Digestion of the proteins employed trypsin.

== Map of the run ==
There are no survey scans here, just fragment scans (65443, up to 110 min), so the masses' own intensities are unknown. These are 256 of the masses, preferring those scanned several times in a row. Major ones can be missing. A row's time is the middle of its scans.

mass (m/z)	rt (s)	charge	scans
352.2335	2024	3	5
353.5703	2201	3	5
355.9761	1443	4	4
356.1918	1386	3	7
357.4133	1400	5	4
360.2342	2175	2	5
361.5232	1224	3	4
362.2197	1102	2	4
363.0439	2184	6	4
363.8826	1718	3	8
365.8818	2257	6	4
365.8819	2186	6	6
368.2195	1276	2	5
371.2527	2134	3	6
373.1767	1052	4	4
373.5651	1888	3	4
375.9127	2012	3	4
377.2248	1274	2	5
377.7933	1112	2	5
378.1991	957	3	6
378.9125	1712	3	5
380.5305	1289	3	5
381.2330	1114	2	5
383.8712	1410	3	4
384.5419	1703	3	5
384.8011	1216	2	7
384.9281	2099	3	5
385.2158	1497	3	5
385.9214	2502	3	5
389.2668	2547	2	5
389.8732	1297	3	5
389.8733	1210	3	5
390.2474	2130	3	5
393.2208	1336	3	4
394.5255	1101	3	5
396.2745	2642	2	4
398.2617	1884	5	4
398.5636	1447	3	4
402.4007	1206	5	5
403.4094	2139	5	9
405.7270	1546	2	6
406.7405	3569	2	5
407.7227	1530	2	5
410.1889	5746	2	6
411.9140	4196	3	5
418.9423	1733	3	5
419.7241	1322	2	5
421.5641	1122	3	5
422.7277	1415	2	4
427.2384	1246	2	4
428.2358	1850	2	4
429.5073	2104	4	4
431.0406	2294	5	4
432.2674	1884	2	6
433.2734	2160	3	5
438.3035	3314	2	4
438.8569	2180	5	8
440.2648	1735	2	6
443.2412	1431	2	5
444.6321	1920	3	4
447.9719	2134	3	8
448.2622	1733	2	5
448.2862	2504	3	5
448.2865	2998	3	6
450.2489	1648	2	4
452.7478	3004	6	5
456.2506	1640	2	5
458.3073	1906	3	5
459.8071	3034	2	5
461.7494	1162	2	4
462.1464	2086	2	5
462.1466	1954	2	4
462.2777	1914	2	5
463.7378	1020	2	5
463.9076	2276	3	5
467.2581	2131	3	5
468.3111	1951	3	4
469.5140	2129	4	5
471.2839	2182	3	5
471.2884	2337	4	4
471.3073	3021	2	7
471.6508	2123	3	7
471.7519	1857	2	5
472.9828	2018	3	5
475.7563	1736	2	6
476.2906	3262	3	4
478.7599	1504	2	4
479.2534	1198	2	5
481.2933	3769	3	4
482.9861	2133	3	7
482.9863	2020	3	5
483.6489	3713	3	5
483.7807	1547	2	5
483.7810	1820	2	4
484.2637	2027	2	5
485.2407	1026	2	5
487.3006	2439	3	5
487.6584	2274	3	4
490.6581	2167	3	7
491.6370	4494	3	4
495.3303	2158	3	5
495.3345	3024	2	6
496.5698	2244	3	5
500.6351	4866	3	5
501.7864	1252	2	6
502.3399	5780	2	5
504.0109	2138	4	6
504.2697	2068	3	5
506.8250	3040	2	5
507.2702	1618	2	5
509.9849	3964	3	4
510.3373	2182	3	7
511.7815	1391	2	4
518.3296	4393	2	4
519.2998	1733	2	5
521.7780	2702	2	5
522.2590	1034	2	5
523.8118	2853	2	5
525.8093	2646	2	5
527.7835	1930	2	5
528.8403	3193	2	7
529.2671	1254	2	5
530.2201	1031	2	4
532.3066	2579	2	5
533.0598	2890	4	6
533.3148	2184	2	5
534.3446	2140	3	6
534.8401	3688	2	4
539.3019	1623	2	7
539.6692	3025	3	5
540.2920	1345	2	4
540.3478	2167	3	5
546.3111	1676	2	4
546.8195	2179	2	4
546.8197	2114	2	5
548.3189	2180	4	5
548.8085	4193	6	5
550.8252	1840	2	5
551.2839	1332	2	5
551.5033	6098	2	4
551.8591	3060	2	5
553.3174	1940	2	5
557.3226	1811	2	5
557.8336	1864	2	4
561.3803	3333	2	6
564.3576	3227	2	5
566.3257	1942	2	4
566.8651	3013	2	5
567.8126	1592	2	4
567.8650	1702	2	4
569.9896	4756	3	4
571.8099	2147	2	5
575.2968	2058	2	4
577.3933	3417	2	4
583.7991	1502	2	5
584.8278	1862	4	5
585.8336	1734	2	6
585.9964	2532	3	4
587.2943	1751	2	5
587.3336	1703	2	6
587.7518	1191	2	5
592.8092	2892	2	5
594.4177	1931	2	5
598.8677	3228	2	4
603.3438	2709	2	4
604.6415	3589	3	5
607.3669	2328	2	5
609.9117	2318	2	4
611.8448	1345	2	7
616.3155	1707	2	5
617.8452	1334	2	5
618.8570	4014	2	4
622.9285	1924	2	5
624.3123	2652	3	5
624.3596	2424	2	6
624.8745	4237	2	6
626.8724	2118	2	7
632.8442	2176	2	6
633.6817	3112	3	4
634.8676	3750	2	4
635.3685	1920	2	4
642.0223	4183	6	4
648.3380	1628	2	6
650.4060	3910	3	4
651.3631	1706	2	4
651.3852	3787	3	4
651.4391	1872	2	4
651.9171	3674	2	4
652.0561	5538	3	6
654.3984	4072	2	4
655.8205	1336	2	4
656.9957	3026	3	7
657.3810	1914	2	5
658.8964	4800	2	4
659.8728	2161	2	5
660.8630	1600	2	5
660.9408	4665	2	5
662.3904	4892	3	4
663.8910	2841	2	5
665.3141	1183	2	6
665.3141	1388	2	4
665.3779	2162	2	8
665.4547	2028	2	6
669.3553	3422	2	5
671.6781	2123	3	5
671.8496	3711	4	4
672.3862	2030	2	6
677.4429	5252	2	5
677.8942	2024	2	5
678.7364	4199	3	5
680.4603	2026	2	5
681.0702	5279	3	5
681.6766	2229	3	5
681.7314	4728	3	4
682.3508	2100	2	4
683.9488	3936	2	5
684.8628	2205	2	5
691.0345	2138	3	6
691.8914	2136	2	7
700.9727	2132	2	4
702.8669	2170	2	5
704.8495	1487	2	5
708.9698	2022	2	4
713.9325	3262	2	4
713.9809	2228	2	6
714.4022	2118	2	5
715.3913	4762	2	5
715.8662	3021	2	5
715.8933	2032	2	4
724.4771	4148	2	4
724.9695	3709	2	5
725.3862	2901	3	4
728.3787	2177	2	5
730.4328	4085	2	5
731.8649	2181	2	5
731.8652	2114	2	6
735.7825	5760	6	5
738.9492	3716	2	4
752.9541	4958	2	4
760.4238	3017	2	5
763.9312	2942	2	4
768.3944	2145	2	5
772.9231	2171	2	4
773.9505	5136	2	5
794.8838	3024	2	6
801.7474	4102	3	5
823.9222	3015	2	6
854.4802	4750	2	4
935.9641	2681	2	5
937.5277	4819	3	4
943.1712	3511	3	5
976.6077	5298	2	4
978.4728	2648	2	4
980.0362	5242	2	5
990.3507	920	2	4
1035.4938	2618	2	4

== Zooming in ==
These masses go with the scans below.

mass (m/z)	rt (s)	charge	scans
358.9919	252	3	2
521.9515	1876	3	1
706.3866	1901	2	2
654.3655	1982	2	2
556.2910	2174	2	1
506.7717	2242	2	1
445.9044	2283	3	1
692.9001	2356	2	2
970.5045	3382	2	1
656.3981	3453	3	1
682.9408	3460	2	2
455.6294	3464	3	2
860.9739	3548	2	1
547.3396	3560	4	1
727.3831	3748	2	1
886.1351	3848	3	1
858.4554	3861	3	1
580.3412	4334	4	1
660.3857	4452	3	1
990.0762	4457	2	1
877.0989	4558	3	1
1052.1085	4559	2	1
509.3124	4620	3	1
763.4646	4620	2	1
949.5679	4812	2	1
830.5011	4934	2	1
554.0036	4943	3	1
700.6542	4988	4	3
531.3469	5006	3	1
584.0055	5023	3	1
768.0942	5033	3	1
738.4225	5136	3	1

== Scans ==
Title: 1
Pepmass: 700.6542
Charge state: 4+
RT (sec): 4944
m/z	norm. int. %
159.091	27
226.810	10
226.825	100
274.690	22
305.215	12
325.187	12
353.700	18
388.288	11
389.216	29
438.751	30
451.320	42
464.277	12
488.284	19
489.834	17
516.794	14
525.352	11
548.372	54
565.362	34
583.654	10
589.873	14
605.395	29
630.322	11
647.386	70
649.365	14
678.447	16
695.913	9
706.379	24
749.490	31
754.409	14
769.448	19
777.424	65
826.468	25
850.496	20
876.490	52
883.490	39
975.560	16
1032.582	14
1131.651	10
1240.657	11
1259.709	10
Proposed peptide: (tmtpro)-K(tmtpro)QLAEDPFNNWVALNK(tmtpro)
Match confidence: confident
Explained peaks: 647.386 -> b6^2 | 451.320 -> y1 | 883.490 -> b10^2 | 565.362 -> y2 | 749.490 -> y4 | 159.091 -> imm W | 826.468 -> b9^2 | 769.448 -> b8^2 | 489.834 -> b3^2 | 678.447 -> y3 | 589.873 -> b5^2 | 305.215 -> tag ion | 525.352 -> b4^2 | 1131.651 -> y7-17 | 695.913 -> b7^2

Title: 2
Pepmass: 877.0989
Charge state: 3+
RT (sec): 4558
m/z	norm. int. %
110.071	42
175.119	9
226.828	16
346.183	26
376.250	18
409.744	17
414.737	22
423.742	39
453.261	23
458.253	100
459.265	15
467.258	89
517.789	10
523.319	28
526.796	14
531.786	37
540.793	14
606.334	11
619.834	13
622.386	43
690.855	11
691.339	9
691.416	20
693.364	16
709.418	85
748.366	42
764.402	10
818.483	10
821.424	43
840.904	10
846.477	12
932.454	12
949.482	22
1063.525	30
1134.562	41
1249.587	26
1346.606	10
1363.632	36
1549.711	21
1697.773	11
Proposed peptide: (tmtpro)-AFVSHSFWNDANQGASFIGNR
Match confidence: confident
Explained peaks: 458.253 -> b6-18^2 | 467.258 -> b6^2 | 709.418 -> b4 | 622.386 -> b3 | 821.424 -> y8 | 748.366 -> b10^2 | 110.071 -> imm H | 1134.562 -> y11 | 423.742 -> b5^2 | 531.786 -> b7-18^2 | 1363.632 -> y13 | 1063.525 -> y10 | 523.319 -> b2 | 346.183 -> y3 | 1249.587 -> y12 | 414.737 -> b5-18^2 | 949.482 -> y9 | 1549.711 -> y14 | 376.250 -> b1 | 693.364 -> y6 | 459.265 -> y4 | 540.793 -> b7^2 | 846.477 -> b5 | 932.454 -> y9-17 | 606.334 -> y5 | 690.855 -> b9^2 | 764.402 -> y7 | 1346.606 -> y13-17 | 818.483 -> a5 | 840.904 -> b12^2 | 175.119 -> y1

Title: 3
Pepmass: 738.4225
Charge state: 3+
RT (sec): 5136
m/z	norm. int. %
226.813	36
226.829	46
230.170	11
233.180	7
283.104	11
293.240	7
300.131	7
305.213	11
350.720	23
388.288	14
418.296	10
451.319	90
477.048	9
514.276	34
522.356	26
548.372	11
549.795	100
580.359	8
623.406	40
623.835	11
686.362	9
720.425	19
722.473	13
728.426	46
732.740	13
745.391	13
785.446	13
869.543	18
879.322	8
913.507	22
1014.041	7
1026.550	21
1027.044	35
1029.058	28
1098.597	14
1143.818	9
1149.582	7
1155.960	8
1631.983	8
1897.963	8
Proposed peptide: (tmtpro)-VGN(-nh3)GIGQNAFVFVTAK(tmtpro)
Match confidence: leaning
Explained peaks: 451.319 -> y1 | 728.426 -> b5 | 623.406 -> y3 | 522.356 -> y2 | 913.507 -> b7 | 869.543 -> y5 | 1098.597 -> b9 | 722.473 -> y4 | 785.446 -> b6 | 732.740 -> p-17^3 | 305.213 -> tag ion | 300.131 -> int(GQN)

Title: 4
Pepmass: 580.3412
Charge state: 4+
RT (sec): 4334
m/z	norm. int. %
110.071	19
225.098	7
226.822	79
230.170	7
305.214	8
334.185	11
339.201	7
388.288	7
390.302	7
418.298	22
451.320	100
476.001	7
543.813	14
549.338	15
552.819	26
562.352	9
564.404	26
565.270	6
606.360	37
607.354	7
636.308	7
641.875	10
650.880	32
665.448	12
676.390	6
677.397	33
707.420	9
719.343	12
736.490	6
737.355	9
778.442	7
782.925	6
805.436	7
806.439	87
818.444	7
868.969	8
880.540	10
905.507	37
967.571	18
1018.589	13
Proposed peptide: (tmtpro)-LMGAEVIPVHSGSATLK(tmtpro)
Match confidence: confident
Explained peaks: 451.320 -> y1 | 806.439 -> b5 | 606.360 -> b3 | 905.507 -> b6 | 677.397 -> b4 | 650.880 -> y10^2 | 552.819 -> y8^2 | 564.404 -> y2 | 418.298 -> b1 | 110.071 -> imm H | 967.571 -> y7 | 549.338 -> b2 | 543.813 -> y8-18^2 | 1018.589 -> b7 | 665.448 -> y3 | 334.185 -> int(PVH) | 880.540 -> y6 | 641.875 -> y10-18^2 | 707.420 -> y11^2 | 305.214 -> tag ion | 868.969 -> b15-18^2 | 390.302 -> a1 | 225.098 -> int(HS) | 818.444 -> b14-18^2 | 778.442 -> a5 | 782.925 -> b13-18^2 | 565.270 -> int(PVHSGS) | 736.490 -> y4 | 676.390 -> b10^2

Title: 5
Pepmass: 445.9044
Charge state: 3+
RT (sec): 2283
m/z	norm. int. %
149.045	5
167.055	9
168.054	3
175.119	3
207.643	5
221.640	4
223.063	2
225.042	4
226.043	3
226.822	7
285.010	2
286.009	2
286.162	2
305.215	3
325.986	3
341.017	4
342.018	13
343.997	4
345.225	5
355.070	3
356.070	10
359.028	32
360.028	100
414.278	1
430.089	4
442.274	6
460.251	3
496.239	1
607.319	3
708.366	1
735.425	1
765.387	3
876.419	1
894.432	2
Proposed peptide: (tmtpro)-HQ(deam)GTFDVAR
Match confidence: fairly confident
Explained peaks: 442.274 -> b1 | 345.225 -> y3 | 221.640 -> b1^2 | 765.387 -> y7 | 460.251 -> y4 | 607.319 -> y5 | 305.215 -> tag ion | 175.119 -> y1 | 894.432 -> y8 | 286.162 -> b2^2 | 708.366 -> y6 | 496.239 -> b6^2 | 414.278 -> a1 | 876.419 -> y8-18

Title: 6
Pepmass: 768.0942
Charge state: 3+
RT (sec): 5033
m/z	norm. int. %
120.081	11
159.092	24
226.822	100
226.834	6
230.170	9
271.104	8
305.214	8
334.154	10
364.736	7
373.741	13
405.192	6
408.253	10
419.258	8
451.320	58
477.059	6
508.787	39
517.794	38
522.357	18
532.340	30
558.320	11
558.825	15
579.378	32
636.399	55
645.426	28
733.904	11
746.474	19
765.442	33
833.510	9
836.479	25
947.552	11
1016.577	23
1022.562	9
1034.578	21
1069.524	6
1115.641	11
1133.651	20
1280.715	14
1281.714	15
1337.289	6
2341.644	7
Proposed peptide: (tmtpro)-NLLTSNSVFWAEGGAK(tmtpro)
Match confidence: confident
Explained peaks: 451.320 -> y1 | 636.399 -> y4 | 765.442 -> y5 | 579.378 -> y3 | 532.340 -> b2 | 645.426 -> b3 | 836.479 -> y6 | 159.092 -> imm W | 1016.577 -> b7-18 | 1034.578 -> b7 | 1133.651 -> b8 | 746.474 -> b4 | 522.357 -> y2 | 1281.714 -> b9 M+1 | 1280.715 -> b9 | 120.081 -> imm F | 947.552 -> b6 | 1115.641 -> b8-18 | 334.154 -> int(FW) | 1022.562 -> y7 | 833.510 -> b5 | 305.214 -> tag ion | 419.258 -> b1 | 405.192 -> int(FWA)

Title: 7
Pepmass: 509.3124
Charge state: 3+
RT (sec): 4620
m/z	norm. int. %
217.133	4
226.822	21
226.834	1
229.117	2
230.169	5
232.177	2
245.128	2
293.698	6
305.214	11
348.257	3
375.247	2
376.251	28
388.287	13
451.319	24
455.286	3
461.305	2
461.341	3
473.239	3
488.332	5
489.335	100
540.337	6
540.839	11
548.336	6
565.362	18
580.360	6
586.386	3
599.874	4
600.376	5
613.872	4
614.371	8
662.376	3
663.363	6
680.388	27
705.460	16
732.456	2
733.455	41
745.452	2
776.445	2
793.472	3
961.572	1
Proposed peptide: (tmtpro)-ALPFIDNK(tmtpro)
Match confidence: confident
Explained peaks: 489.335 -> b2 | 733.455 -> b4 | 376.251 -> b1 | 680.388 -> y3 | 451.319 -> y1 | 565.362 -> y2 | 705.460 -> a4 | 305.214 -> tag ion | 548.336 -> y2-17 | 663.363 -> y3-17 | 217.133 -> int(PF-28) | 348.257 -> a1 | 662.376 -> y3-18 | 461.341 -> a2 | 586.386 -> b3 | 793.472 -> y4 | 473.239 -> int(PFID) | 245.128 -> int(PF) | 229.117 -> int(ID) | 776.445 -> y4-17 | 961.572 -> b6

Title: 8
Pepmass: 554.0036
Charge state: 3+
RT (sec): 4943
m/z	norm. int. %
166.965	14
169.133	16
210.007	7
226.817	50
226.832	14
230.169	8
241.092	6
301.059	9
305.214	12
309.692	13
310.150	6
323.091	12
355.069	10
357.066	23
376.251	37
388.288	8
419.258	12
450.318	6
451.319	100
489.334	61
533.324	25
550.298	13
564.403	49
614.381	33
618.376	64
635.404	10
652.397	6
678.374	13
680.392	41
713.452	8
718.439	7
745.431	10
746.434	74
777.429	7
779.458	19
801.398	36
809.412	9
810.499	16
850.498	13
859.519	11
Proposed peptide: (tmtpro)-LDFVAPVYK(tmtpro)
Match confidence: confident
Explained peaks: 451.319 -> y1 | 680.392 -> b3 | 614.381 -> y2 | 533.324 -> b2 | 779.458 -> b4 | 810.499 -> y4 | 850.498 -> b5 | 305.214 -> tag ion | 713.452 -> y3 | 652.397 -> a3

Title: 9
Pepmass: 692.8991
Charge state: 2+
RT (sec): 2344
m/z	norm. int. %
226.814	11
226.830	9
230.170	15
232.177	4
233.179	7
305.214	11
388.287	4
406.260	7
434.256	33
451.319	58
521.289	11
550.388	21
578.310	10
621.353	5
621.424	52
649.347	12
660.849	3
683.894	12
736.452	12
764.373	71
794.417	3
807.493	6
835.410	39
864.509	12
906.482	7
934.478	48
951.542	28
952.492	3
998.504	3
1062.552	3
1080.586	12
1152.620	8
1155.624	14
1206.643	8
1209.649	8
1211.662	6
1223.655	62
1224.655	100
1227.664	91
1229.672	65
Proposed peptide: (tmtpro)-ESGADAVK(tmtpro)
Match confidence: confident
Explained peaks: 764.373 -> b5 | 451.319 -> y1 | 621.424 -> y3 | 934.478 -> b7 | 835.410 -> b6 | 434.256 -> b1 | 951.542 -> y7 | 550.388 -> y2 | 736.452 -> y4 | 683.894 -> p-18^2 | 649.347 -> b4 | 864.509 -> y6 | 521.289 -> b2 | 305.214 -> tag ion | 578.310 -> b3 | 406.260 -> a1 | 906.482 -> a7 | 807.493 -> y5 | 621.353 -> a4

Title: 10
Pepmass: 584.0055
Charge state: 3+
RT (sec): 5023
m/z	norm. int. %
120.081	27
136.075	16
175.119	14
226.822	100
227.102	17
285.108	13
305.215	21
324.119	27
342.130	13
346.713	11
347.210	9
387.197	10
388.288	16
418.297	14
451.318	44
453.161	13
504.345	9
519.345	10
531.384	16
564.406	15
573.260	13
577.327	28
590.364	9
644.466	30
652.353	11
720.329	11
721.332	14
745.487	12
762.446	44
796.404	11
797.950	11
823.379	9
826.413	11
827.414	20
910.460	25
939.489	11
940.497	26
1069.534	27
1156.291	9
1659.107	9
Proposed peptide: not identified

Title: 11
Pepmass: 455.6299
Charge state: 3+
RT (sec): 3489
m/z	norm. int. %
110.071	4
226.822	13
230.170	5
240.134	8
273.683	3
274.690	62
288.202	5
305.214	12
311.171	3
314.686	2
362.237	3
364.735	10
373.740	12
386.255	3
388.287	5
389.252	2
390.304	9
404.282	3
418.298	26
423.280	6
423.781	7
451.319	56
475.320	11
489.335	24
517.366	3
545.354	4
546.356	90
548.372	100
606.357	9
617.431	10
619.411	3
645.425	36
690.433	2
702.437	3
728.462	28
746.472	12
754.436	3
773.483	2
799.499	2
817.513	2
Proposed peptide: (tmtpro)-IAGVTAPK(tmtpro)
Match confidence: confident
Explained peaks: 548.372 -> y2 | 546.356 -> b3 | 274.690 -> y2^2 | 451.319 -> y1 | 645.425 -> b4 | 728.462 -> b5-18 | 418.298 -> b1 | 489.335 -> b2 | 746.472 -> b5 | 305.214 -> tag ion | 617.431 -> a4 | 390.304 -> a1 | 619.411 -> y3 | 817.513 -> b6 | 799.499 -> b6-18

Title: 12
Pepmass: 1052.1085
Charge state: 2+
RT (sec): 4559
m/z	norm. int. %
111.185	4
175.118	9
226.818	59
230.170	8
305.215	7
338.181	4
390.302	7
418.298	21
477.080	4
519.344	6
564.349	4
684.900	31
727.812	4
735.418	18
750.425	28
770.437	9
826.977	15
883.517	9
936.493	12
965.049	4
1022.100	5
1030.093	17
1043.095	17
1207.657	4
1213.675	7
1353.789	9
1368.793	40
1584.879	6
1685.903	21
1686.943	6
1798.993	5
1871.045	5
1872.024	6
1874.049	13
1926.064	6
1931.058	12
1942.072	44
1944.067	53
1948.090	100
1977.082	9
Proposed peptide: (tmtpro)-LTTDK(tmtpro)GEWLLYR
Match confidence: confident
Explained peaks: 1368.793 -> y8 | 684.900 -> y8^2 | 750.425 -> y5 | 418.298 -> b1 | 1685.903 -> y11 | 735.418 -> b4 | 1043.095 -> p-18^2 | 826.977 -> b9^2 | 936.493 -> y7 | 175.118 -> y1 | 1353.789 -> b7 | 883.517 -> b10^2 | 770.437 -> b8^2 | 305.215 -> tag ion | 390.302 -> a1 | 1584.879 -> y10 | 519.344 -> b2 | 564.349 -> y4 | 965.049 -> b11^2 | 338.181 -> y2

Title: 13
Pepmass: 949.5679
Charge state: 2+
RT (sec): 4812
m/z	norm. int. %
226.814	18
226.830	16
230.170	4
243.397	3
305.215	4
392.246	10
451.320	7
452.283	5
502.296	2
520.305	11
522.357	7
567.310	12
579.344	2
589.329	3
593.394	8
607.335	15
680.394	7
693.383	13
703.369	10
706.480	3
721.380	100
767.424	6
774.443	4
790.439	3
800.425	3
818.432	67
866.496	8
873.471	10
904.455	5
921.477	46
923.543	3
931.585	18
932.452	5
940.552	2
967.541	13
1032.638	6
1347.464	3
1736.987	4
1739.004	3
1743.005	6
Proposed peptide: (tmtpro)-FDISVTPQLAAK(tmtpro)
Match confidence: confident
Explained peaks: 931.585 -> y6 | 967.541 -> b6 | 567.310 -> b2 | 593.394 -> y3 | 866.496 -> b5 | 451.320 -> y1 | 522.357 -> y2 | 680.394 -> b3 | 1032.638 -> y7 | 767.424 -> b4 | 452.283 -> b1 | 305.215 -> tag ion | 706.480 -> y4

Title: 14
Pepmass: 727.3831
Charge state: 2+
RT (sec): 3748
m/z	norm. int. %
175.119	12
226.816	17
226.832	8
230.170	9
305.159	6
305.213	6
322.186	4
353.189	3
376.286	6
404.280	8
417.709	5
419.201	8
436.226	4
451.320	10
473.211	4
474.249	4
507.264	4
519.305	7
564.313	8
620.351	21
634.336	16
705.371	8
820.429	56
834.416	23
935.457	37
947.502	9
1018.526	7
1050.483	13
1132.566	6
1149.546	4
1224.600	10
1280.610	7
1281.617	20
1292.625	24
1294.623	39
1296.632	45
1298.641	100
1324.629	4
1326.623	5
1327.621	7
Proposed peptide: (tmtpro)-VDDAELANFR
Match confidence: confident
Explained peaks: 820.429 -> y7 | 935.457 -> y8 | 834.416 -> b5 | 620.351 -> y5 | 634.336 -> b3 | 1050.483 -> y9 | 175.119 -> y1 | 947.502 -> b6 | 705.371 -> b4 | 404.280 -> b1 | 419.201 -> y3-17 | 1018.526 -> b7 | 519.305 -> b2 | 305.213 -> tag ion | 376.286 -> a1 | 305.159 -> y2-17 | 1132.566 -> b8 | 507.264 -> y4 | 436.226 -> y3 | 322.186 -> y2

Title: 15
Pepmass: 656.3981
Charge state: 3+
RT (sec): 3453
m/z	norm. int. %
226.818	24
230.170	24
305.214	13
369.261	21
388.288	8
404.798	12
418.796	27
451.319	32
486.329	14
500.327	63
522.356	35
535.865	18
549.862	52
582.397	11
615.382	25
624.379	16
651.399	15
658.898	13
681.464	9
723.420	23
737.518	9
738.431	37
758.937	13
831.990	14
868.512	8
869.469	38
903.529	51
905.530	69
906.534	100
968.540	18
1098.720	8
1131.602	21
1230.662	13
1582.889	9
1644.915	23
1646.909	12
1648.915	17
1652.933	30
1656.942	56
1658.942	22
Proposed peptide: (tmtpro)-K(tmtpro)VYVMSEAK(tmtpro)
Match confidence: confident
Explained peaks: 500.327 -> b3^2 | 549.862 -> b4^2 | 869.469 -> y5 | 738.431 -> y4 | 522.356 -> y2 | 451.319 -> y1 | 418.796 -> b2^2 | 615.382 -> b5^2 | 723.420 -> b7^2 | 1131.602 -> y7 | 369.261 -> b1^2 | 968.540 -> y6 | 651.399 -> y3 | 305.214 -> tag ion | 658.898 -> b6^2 | 1230.662 -> y8 | 758.937 -> b8^2 | 737.518 -> b1 | 1098.720 -> b4

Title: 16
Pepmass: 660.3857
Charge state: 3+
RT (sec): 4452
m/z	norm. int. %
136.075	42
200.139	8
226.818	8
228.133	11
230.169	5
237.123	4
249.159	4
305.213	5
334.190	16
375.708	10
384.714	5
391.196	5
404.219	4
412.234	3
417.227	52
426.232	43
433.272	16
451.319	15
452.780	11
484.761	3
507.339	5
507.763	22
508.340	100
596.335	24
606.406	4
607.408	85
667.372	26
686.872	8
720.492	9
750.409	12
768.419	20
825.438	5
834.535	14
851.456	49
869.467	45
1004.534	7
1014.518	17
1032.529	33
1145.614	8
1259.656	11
Proposed peptide: (tmtpro)-QYATTYINIVGK(tmtpro)
Match confidence: confident
Explained peaks: 508.340 -> y2 | 607.408 -> y3 | 851.456 -> b5-18 | 869.467 -> b5 | 136.075 -> imm Y | 1032.529 -> b6 | 667.372 -> b3 | 596.335 -> b2 | 768.419 -> b4 | 1014.518 -> b6-18 | 433.272 -> b1 | 451.319 -> y1 | 834.535 -> y5 | 750.409 -> b4-18 | 1259.656 -> b8 | 228.133 -> int(IN) | 720.492 -> y4 | 200.139 -> int(IN-28) | 1145.614 -> b7 | 1004.534 -> a6 | 391.196 -> int(YIN) | 305.213 -> tag ion

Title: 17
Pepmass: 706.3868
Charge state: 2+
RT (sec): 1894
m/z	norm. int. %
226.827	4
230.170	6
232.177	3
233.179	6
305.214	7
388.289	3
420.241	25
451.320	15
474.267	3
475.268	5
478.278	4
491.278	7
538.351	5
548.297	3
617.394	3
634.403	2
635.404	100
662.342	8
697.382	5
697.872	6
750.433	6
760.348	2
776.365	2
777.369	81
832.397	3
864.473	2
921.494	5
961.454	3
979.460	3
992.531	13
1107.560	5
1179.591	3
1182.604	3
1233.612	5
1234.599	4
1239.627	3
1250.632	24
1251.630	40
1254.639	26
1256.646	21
Proposed peptide: (tmtpro)-DAGNDPSK(tmtpro)
Match confidence: confident
Explained peaks: 635.404 -> y3 | 777.369 -> b5 | 420.241 -> b1 | 451.320 -> y1 | 992.531 -> y7 | 662.342 -> b4 | 491.278 -> b2 | 305.214 -> tag ion | 697.872 -> p-17^2 | 750.433 -> y4 | 697.382 -> p-18^2 | 921.494 -> y6 | 538.351 -> y2 | 548.297 -> b3 | 961.454 -> b7 | 617.394 -> y3-18 | 760.348 -> b5-17 | 864.473 -> y5

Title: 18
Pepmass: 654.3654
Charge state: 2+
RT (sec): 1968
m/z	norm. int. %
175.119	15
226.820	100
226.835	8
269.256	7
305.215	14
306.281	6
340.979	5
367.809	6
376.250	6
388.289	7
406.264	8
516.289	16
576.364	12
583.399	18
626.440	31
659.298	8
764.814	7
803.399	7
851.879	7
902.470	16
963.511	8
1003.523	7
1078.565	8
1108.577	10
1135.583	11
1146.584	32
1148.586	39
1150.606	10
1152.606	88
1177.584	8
Proposed peptide: (tmtpro)-TVASEGNVAR
Match confidence: confident
Explained peaks: 516.289 -> y5 | 902.470 -> y9 | 175.119 -> y1 | 305.215 -> tag ion | 576.364 -> b3 | 963.511 -> b7 | 406.264 -> b1 | 803.399 -> y8

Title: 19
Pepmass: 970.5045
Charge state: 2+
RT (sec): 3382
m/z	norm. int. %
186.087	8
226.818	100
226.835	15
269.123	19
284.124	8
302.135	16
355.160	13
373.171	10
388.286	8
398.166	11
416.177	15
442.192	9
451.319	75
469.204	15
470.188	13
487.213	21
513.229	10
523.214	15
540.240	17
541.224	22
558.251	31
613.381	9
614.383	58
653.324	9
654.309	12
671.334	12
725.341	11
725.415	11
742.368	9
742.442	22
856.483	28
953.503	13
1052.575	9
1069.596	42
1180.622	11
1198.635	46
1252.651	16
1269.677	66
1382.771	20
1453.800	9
Proposed peptide: NATEAALAEVNNQYK(tmtpro)
Match confidence: confident
Explained peaks: 451.319 -> y1 | 1269.677 -> y8 | 614.383 -> y2 | 1198.635 -> y7 | 1069.596 -> y6 | 558.251 -> b6 | 856.483 -> y4 | 742.442 -> y3 | 541.224 -> b6-17 | 487.213 -> b5 | 269.123 -> b3-18 | 540.240 -> b6-18 | 302.135 -> int(ATE) | 1252.651 -> y8-17 | 469.204 -> b5-18 | 416.177 -> b4 | 953.503 -> y5-17 | 470.188 -> b5-17 | 654.309 -> b7-17 | 671.334 -> b7 | 725.341 -> b8-17 | 725.415 -> y3-17 | 398.166 -> b4-18 | 1180.622 -> y7-18 | 373.171 -> int(ATEA) | 1052.575 -> y6-17 | 742.368 -> b8 | 1453.800 -> y10 | 653.324 -> b7-18 | 186.087 -> b2 | 284.124 -> int(ATE-18)

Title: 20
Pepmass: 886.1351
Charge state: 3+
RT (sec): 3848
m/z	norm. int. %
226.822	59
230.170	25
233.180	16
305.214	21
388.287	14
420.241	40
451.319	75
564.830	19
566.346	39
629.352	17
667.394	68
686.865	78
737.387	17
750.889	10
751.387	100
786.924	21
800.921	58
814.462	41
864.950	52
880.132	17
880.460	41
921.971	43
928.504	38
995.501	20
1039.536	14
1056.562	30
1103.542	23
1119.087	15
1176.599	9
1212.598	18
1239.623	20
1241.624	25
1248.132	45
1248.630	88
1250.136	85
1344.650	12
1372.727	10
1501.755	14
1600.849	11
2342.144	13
Proposed peptide: (tmtpro)-DFK(tmtpro)EEDEVQNFTDK(tmtpro)
Match confidence: confident
Explained peaks: 751.387 -> b7^2 | 686.865 -> b6^2 | 451.319 -> y1 | 667.394 -> y3 | 800.921 -> b8^2 | 864.950 -> b9^2 | 921.971 -> b10^2 | 880.460 -> p-17^3 | 814.462 -> y4 | 420.241 -> b1 | 566.346 -> y2 | 928.504 -> y5 | 1056.562 -> y6 | 1103.542 -> b13^2 | 305.214 -> tag ion | 995.501 -> b11^2 | 564.830 -> b4^2 | 880.132 -> p-18^3 | 629.352 -> b5^2 | 1119.087 -> y13^2 | 1039.536 -> y6-17 | 1501.755 -> b7 | 1372.727 -> b6

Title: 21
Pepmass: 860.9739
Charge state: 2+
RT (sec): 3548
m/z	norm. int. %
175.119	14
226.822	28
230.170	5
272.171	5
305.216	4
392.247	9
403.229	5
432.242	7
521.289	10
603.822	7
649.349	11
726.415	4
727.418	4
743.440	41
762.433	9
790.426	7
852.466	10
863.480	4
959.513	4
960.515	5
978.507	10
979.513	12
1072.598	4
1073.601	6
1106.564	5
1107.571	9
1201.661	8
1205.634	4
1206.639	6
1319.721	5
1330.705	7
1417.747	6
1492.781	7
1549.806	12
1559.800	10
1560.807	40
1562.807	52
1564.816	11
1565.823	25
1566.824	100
Proposed peptide: (tmtpro)-SEQLTDQVLVER
Match confidence: confident
Explained peaks: 743.440 -> y6 | 175.119 -> y1 | 979.513 -> b6 M+1 | 649.349 -> b3 | 852.466 -> p-17^2 | 521.289 -> b2 | 978.507 -> b6 | 392.247 -> b1 | 762.433 -> b4 | 1206.639 -> b8 M+1 | 1106.564 -> b7 | 403.229 -> y3 | 305.216 -> tag ion | 863.480 -> b5 | 1072.598 -> y9 | 1205.634 -> b8 | 959.513 -> y8 | 726.415 -> y6-17

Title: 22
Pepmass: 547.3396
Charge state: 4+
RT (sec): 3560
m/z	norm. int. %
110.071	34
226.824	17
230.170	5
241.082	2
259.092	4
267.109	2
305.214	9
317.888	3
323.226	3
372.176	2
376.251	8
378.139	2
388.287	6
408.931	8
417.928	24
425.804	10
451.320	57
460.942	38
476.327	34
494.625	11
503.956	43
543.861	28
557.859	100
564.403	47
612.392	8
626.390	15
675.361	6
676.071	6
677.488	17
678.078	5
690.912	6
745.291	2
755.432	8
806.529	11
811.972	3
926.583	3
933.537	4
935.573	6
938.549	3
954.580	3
Proposed peptide: (tmtpro)-LK(tmtpro)TYHEELLK(tmtpro)
Match confidence: fairly confident
Other contenders: (tmtpro)-LK(tmtpro)TYHEELIK(tmtpro) - doubtful
Explained peaks (first sequence): 557.859 -> b4^2 | 451.320 -> y1 | 564.403 -> y2 | 503.956 -> b7^3 | 460.942 -> b6^3 | 476.327 -> b3^2 | 110.071 -> imm H | 417.928 -> b5^3 | 677.488 -> y3 | 626.390 -> b5^2 | 806.529 -> y4 | 425.804 -> b2^2 | 305.214 -> tag ion | 755.432 -> b7^2 | 690.912 -> b6^2 | 935.573 -> y5 | 259.092 -> int(EE) | 811.972 -> b8^2 | 267.109 -> int(HE) | 241.082 -> int(EE-18) | 372.176 -> int(EEL)

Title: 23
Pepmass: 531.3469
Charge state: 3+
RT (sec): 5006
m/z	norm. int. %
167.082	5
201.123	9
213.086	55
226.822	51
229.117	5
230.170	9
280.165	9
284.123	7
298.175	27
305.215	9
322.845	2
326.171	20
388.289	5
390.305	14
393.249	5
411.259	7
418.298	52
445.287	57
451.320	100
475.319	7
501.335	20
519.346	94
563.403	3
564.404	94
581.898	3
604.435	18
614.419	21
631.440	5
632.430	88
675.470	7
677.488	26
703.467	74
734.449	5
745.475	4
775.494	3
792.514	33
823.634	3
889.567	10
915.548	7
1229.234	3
Proposed peptide: (tmtpro)-LTIAPN(deam)LLK(tmtpro)
Match confidence: confident
Explained peaks: 451.320 -> y1 | 519.346 -> b2 | 564.404 -> y2 | 632.430 -> b3 | 703.467 -> b4 | 445.287 -> y5^2 | 213.086 -> int(PN(deam)) | 418.298 -> b1 | 792.514 -> y4 | 677.488 -> y3 | 614.419 -> b3-18 | 501.335 -> b2-18 | 326.171 -> int(PN(deam)L) | 604.435 -> a3 | 390.305 -> a1 | 889.567 -> y5 | 305.215 -> tag ion | 201.123 -> int(N(deam)L-28) | 915.548 -> b6 | 675.470 -> a4 | 284.123 -> int(APN(deam)) | 229.117 -> int(N(deam)L) | 775.494 -> y4-17

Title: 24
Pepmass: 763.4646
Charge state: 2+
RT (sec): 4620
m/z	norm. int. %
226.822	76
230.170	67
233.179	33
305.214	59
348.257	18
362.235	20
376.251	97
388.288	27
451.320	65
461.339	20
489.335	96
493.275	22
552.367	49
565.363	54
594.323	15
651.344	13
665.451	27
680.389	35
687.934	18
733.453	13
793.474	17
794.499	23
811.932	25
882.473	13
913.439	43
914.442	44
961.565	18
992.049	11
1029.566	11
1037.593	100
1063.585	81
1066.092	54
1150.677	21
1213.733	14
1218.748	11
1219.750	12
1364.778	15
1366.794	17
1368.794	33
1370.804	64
Same neutral mass as scan 7, in a different charge state and at about the same time. The peaks in common include that scan's b1, b2, b4, b6, y1, y2, y3 and y4.
Proposed peptide: (tmtpro)-ALPFIDNK(tmtpro)
Match confidence: confident
Explained peaks: 1037.593 -> y6 | 376.251 -> b1 | 489.335 -> b2 | 451.320 -> y1 | 305.214 -> tag ion | 565.363 -> y2 | 680.389 -> y3 | 1150.677 -> y7 | 461.339 -> a2 | 348.257 -> a1 | 961.565 -> b6 | 793.474 -> y4 | 733.453 -> b4

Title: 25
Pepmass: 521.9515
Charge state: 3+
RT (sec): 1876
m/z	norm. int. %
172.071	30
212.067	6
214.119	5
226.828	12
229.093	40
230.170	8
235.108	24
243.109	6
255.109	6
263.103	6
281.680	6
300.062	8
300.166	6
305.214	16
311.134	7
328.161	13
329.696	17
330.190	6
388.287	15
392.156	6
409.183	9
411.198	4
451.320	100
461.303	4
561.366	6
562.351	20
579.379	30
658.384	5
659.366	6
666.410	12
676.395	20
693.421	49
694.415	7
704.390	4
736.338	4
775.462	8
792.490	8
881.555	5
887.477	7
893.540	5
Proposed peptide: NGGVAGNTTVNQK(tmtpro)
Match confidence: confident
Explained peaks: 451.320 -> y1 | 693.421 -> y3 | 229.093 -> b3 | 172.071 -> b2 | 579.379 -> y2 | 676.395 -> y3-17 | 562.351 -> y2-17 | 305.214 -> tag ion | 328.161 -> b4 | 792.490 -> y4 | 775.462 -> y4-17 | 311.134 -> b4-17 | 300.166 -> a4 | 212.067 -> b3-17 | 281.680 -> y2-17^2 | 243.109 -> int(NQ) | 561.366 -> y2-18 | 214.119 -> int(VN) | 893.540 -> y5

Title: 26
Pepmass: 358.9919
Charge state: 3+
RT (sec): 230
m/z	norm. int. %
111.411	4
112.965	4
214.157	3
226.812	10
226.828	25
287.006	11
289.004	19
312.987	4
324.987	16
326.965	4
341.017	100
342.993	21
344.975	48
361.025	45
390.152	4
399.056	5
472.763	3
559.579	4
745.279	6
Proposed peptide: unidentified

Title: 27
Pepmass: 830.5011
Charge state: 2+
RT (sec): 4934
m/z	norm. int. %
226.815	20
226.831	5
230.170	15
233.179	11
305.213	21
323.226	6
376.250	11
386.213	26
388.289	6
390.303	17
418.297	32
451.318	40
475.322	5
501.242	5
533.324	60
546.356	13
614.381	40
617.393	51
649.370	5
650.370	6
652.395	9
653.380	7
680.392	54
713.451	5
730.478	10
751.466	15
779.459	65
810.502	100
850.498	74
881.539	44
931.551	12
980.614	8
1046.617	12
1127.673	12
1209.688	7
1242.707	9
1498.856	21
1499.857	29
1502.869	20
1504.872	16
The same neutral mass as scan 8, at another charge and at about the same time. The peaks in common include that scan's b2, b3, b4, b5, y1, y2, y3 and y4.
Proposed peptide: (tmtpro)-LDFVAPVYK(tmtpro)
Match confidence: confident
Explained peaks: 810.502 -> y4 | 850.498 -> b5 | 779.459 -> b4 | 533.324 -> b2 | 680.392 -> b3 | 881.539 -> y5 | 614.381 -> y2 | 451.318 -> y1 | 418.297 -> b1 | 305.213 -> tag ion | 390.303 -> a1 | 751.466 -> a4 | 1046.617 -> b7 | 1127.673 -> y7 | 1242.707 -> y8 | 652.395 -> a3 | 980.614 -> y6 | 1209.688 -> b8 | 713.451 -> y3

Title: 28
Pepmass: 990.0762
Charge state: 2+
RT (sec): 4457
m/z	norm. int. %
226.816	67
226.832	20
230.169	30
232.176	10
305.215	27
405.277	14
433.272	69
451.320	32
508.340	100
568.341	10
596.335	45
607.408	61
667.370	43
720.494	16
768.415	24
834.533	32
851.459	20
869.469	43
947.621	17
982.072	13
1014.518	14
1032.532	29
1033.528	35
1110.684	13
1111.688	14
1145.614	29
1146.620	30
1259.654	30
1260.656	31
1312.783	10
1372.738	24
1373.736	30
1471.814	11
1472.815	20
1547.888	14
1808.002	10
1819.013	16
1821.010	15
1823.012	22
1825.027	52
Same neutral mass as scan 16, in a different charge state and at about the same time. The peaks in common include scan 16's b6, b7, b8, y1, y2, y3, y4 and y5.
Proposed peptide: (tmtpro)-QYATTYINIVGK(tmtpro)
Match confidence: confident
Explained peaks: 508.340 -> y2 | 433.272 -> b1 | 607.408 -> y3 | 596.335 -> b2 | 869.469 -> b5 | 667.370 -> b3 | 1033.528 -> b6 M+1 | 451.320 -> y1 | 834.533 -> y5 | 1260.656 -> b8 M+1 | 1373.736 -> b9 M+1 | 1146.620 -> b7 M+1 | 1259.654 -> b8 | 1145.614 -> b7 | 1032.532 -> b6 | 305.215 -> tag ion | 768.415 -> b4 | 1372.738 -> b9 | 851.459 -> b5-18 | 947.621 -> y6 | 720.494 -> y4 | 1111.688 -> y7 M+1 | 1014.518 -> b6-18 | 405.277 -> a1 | 1110.684 -> y7 | 1471.814 -> b10 | 568.341 -> a2 | 1312.783 -> y9

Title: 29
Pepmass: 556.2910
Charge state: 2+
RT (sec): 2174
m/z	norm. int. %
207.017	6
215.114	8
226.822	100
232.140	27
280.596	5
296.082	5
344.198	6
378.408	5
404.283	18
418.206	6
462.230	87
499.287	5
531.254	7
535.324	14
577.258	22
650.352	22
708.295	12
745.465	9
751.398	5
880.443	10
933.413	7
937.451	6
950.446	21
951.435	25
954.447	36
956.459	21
Proposed peptide: (tmtpro)-VMDTEGR
Match confidence: confident
Explained peaks: 462.230 -> y4 | 232.140 -> y2 | 577.258 -> y5 | 650.352 -> b3 | 404.283 -> b1 | 535.324 -> b2 | 708.295 -> y6 | 880.443 -> b5 | 215.114 -> y2-17 | 751.398 -> b4

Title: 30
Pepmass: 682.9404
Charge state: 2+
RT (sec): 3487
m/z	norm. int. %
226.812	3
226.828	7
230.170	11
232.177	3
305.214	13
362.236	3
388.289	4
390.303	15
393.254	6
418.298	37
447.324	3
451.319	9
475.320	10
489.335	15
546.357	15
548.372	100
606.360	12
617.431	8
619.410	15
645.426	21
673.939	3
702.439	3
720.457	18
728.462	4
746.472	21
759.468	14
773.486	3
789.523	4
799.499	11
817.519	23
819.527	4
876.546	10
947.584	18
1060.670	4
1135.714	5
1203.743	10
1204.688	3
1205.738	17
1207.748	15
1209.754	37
The same neutral mass as scan 11, in a different charge state and at about the same time. Shared peaks include scan 11's b1, b2, b3, b4, b5, y1, y2 and y3.
Proposed peptide: (tmtpro)-IAGVTAPK(tmtpro)
Match confidence: confident
Explained peaks: 548.372 -> y2 | 418.298 -> b1 | 645.426 -> b4 | 746.472 -> b5 | 720.457 -> y4 | 947.584 -> y7 | 546.357 -> b3 | 489.335 -> b2 | 390.303 -> a1 | 619.410 -> y3 | 305.214 -> tag ion | 799.499 -> b6-18 | 876.546 -> y6 | 451.319 -> y1 | 617.431 -> a4 | 728.462 -> b5-18 | 819.527 -> y5 | 673.939 -> p-18^2

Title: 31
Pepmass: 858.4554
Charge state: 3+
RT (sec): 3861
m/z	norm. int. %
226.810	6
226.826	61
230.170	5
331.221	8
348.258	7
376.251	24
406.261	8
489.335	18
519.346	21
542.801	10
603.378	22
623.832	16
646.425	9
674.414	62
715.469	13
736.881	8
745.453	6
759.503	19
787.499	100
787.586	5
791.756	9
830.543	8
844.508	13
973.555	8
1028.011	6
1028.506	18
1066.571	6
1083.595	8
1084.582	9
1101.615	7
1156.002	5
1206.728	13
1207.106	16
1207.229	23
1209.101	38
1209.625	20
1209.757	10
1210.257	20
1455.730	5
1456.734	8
Proposed peptide: (tmtpro)-TIPVEEQPEYPGNLELERR
Match confidence: confident
Explained peaks: 519.346 -> b2 | 623.832 -> y10^2 | 844.508 -> b5 | 715.469 -> b4 | 1084.582 -> b7-17 | 1083.595 -> y9 | 736.881 -> y12^2 | 331.221 -> y2 | 1456.734 -> y12-17 M+1 | 406.261 -> b1 | 973.555 -> b6 | 1101.615 -> b7 | 1066.571 -> y9-17 | 1028.011 -> y17^2 | 1455.730 -> y12-17

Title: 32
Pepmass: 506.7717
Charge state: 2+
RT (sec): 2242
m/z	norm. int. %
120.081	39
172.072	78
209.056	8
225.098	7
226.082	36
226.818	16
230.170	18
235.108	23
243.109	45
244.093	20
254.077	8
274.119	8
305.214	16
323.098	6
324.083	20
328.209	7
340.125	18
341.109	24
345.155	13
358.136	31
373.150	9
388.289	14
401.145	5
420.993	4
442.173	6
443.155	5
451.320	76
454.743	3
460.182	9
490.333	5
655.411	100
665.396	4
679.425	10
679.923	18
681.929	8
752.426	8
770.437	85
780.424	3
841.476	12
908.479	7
Proposed peptide: NGADFGK(tmtpro)
Match confidence: fairly confident
Explained peaks: 655.411 -> y3 | 770.437 -> y4 | 172.072 -> b2 | 451.320 -> y1 | 243.109 -> b3 | 120.081 -> imm F | 226.082 -> b3-17 | 358.136 -> b4 | 341.109 -> b4-17 | 244.093 -> int(GAD) | 340.125 -> b4-18 | 305.214 -> tag ion | 841.476 -> y5 | 752.426 -> y4-18 | 225.098 -> b3-18 | 490.333 -> y2-18

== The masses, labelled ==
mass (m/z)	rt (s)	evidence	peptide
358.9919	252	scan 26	unknown
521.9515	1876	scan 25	NGGVAGNTTVNQK(tmtpro)
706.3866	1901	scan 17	(tmtpro)-DAGNDPSK(tmtpro)
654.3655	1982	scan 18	(tmtpro)-TVASEGNVAR
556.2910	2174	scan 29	(tmtpro)-VMDTEGR
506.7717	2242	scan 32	NGADFGK(tmtpro)
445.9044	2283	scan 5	(tmtpro)-HQ(deam)GTFDVAR
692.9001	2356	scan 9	(tmtpro)-ESGADAVK(tmtpro)
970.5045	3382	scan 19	NATEAALAEVNNQYK(tmtpro)
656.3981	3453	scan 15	(tmtpro)-K(tmtpro)VYVMSEAK(tmtpro)
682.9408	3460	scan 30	(tmtpro)-IAGVTAPK(tmtpro)
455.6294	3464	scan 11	(tmtpro)-IAGVTAPK(tmtpro)
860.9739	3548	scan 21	(tmtpro)-SEQLTDQVLVER
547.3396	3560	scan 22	(tmtpro)-LK(tmtpro)TYHEELLK(tmtpro)
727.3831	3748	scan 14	(tmtpro)-VDDAELANFR
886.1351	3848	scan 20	(tmtpro)-DFK(tmtpro)EEDEVQNFTDK(tmtpro)
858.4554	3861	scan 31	(tmtpro)-TIPVEEQPEYPGNLELERR
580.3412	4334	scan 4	(tmtpro)-LMGAEVIPVHSGSATLK(tmtpro)
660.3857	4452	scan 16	(tmtpro)-QYATTYINIVGK(tmtpro)
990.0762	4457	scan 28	(tmtpro)-QYATTYINIVGK(tmtpro)
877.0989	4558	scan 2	(tmtpro)-AFVSHSFWNDANQGASFIGNR
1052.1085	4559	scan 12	(tmtpro)-LTTDK(tmtpro)GEWLLYR
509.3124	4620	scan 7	(tmtpro)-ALPFIDNK(tmtpro)
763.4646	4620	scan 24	(tmtpro)-ALPFIDNK(tmtpro)
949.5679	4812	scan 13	(tmtpro)-FDISVTPQLAAK(tmtpro)
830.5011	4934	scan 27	(tmtpro)-LDFVAPVYK(tmtpro)
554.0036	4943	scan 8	(tmtpro)-LDFVAPVYK(tmtpro)
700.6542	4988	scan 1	(tmtpro)-K(tmtpro)QLAEDPFNNWVALNK(tmtpro)
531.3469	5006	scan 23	(tmtpro)-LTIAPN(deam)LLK(tmtpro)
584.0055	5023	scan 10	unknown
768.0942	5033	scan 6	(tmtpro)-NLLTSNSVFWAEGGAK(tmtpro)
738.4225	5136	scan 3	(tmtpro)-VGN(-nh3)GIGQNAFVFVTAK(tmtpro) (uncertain)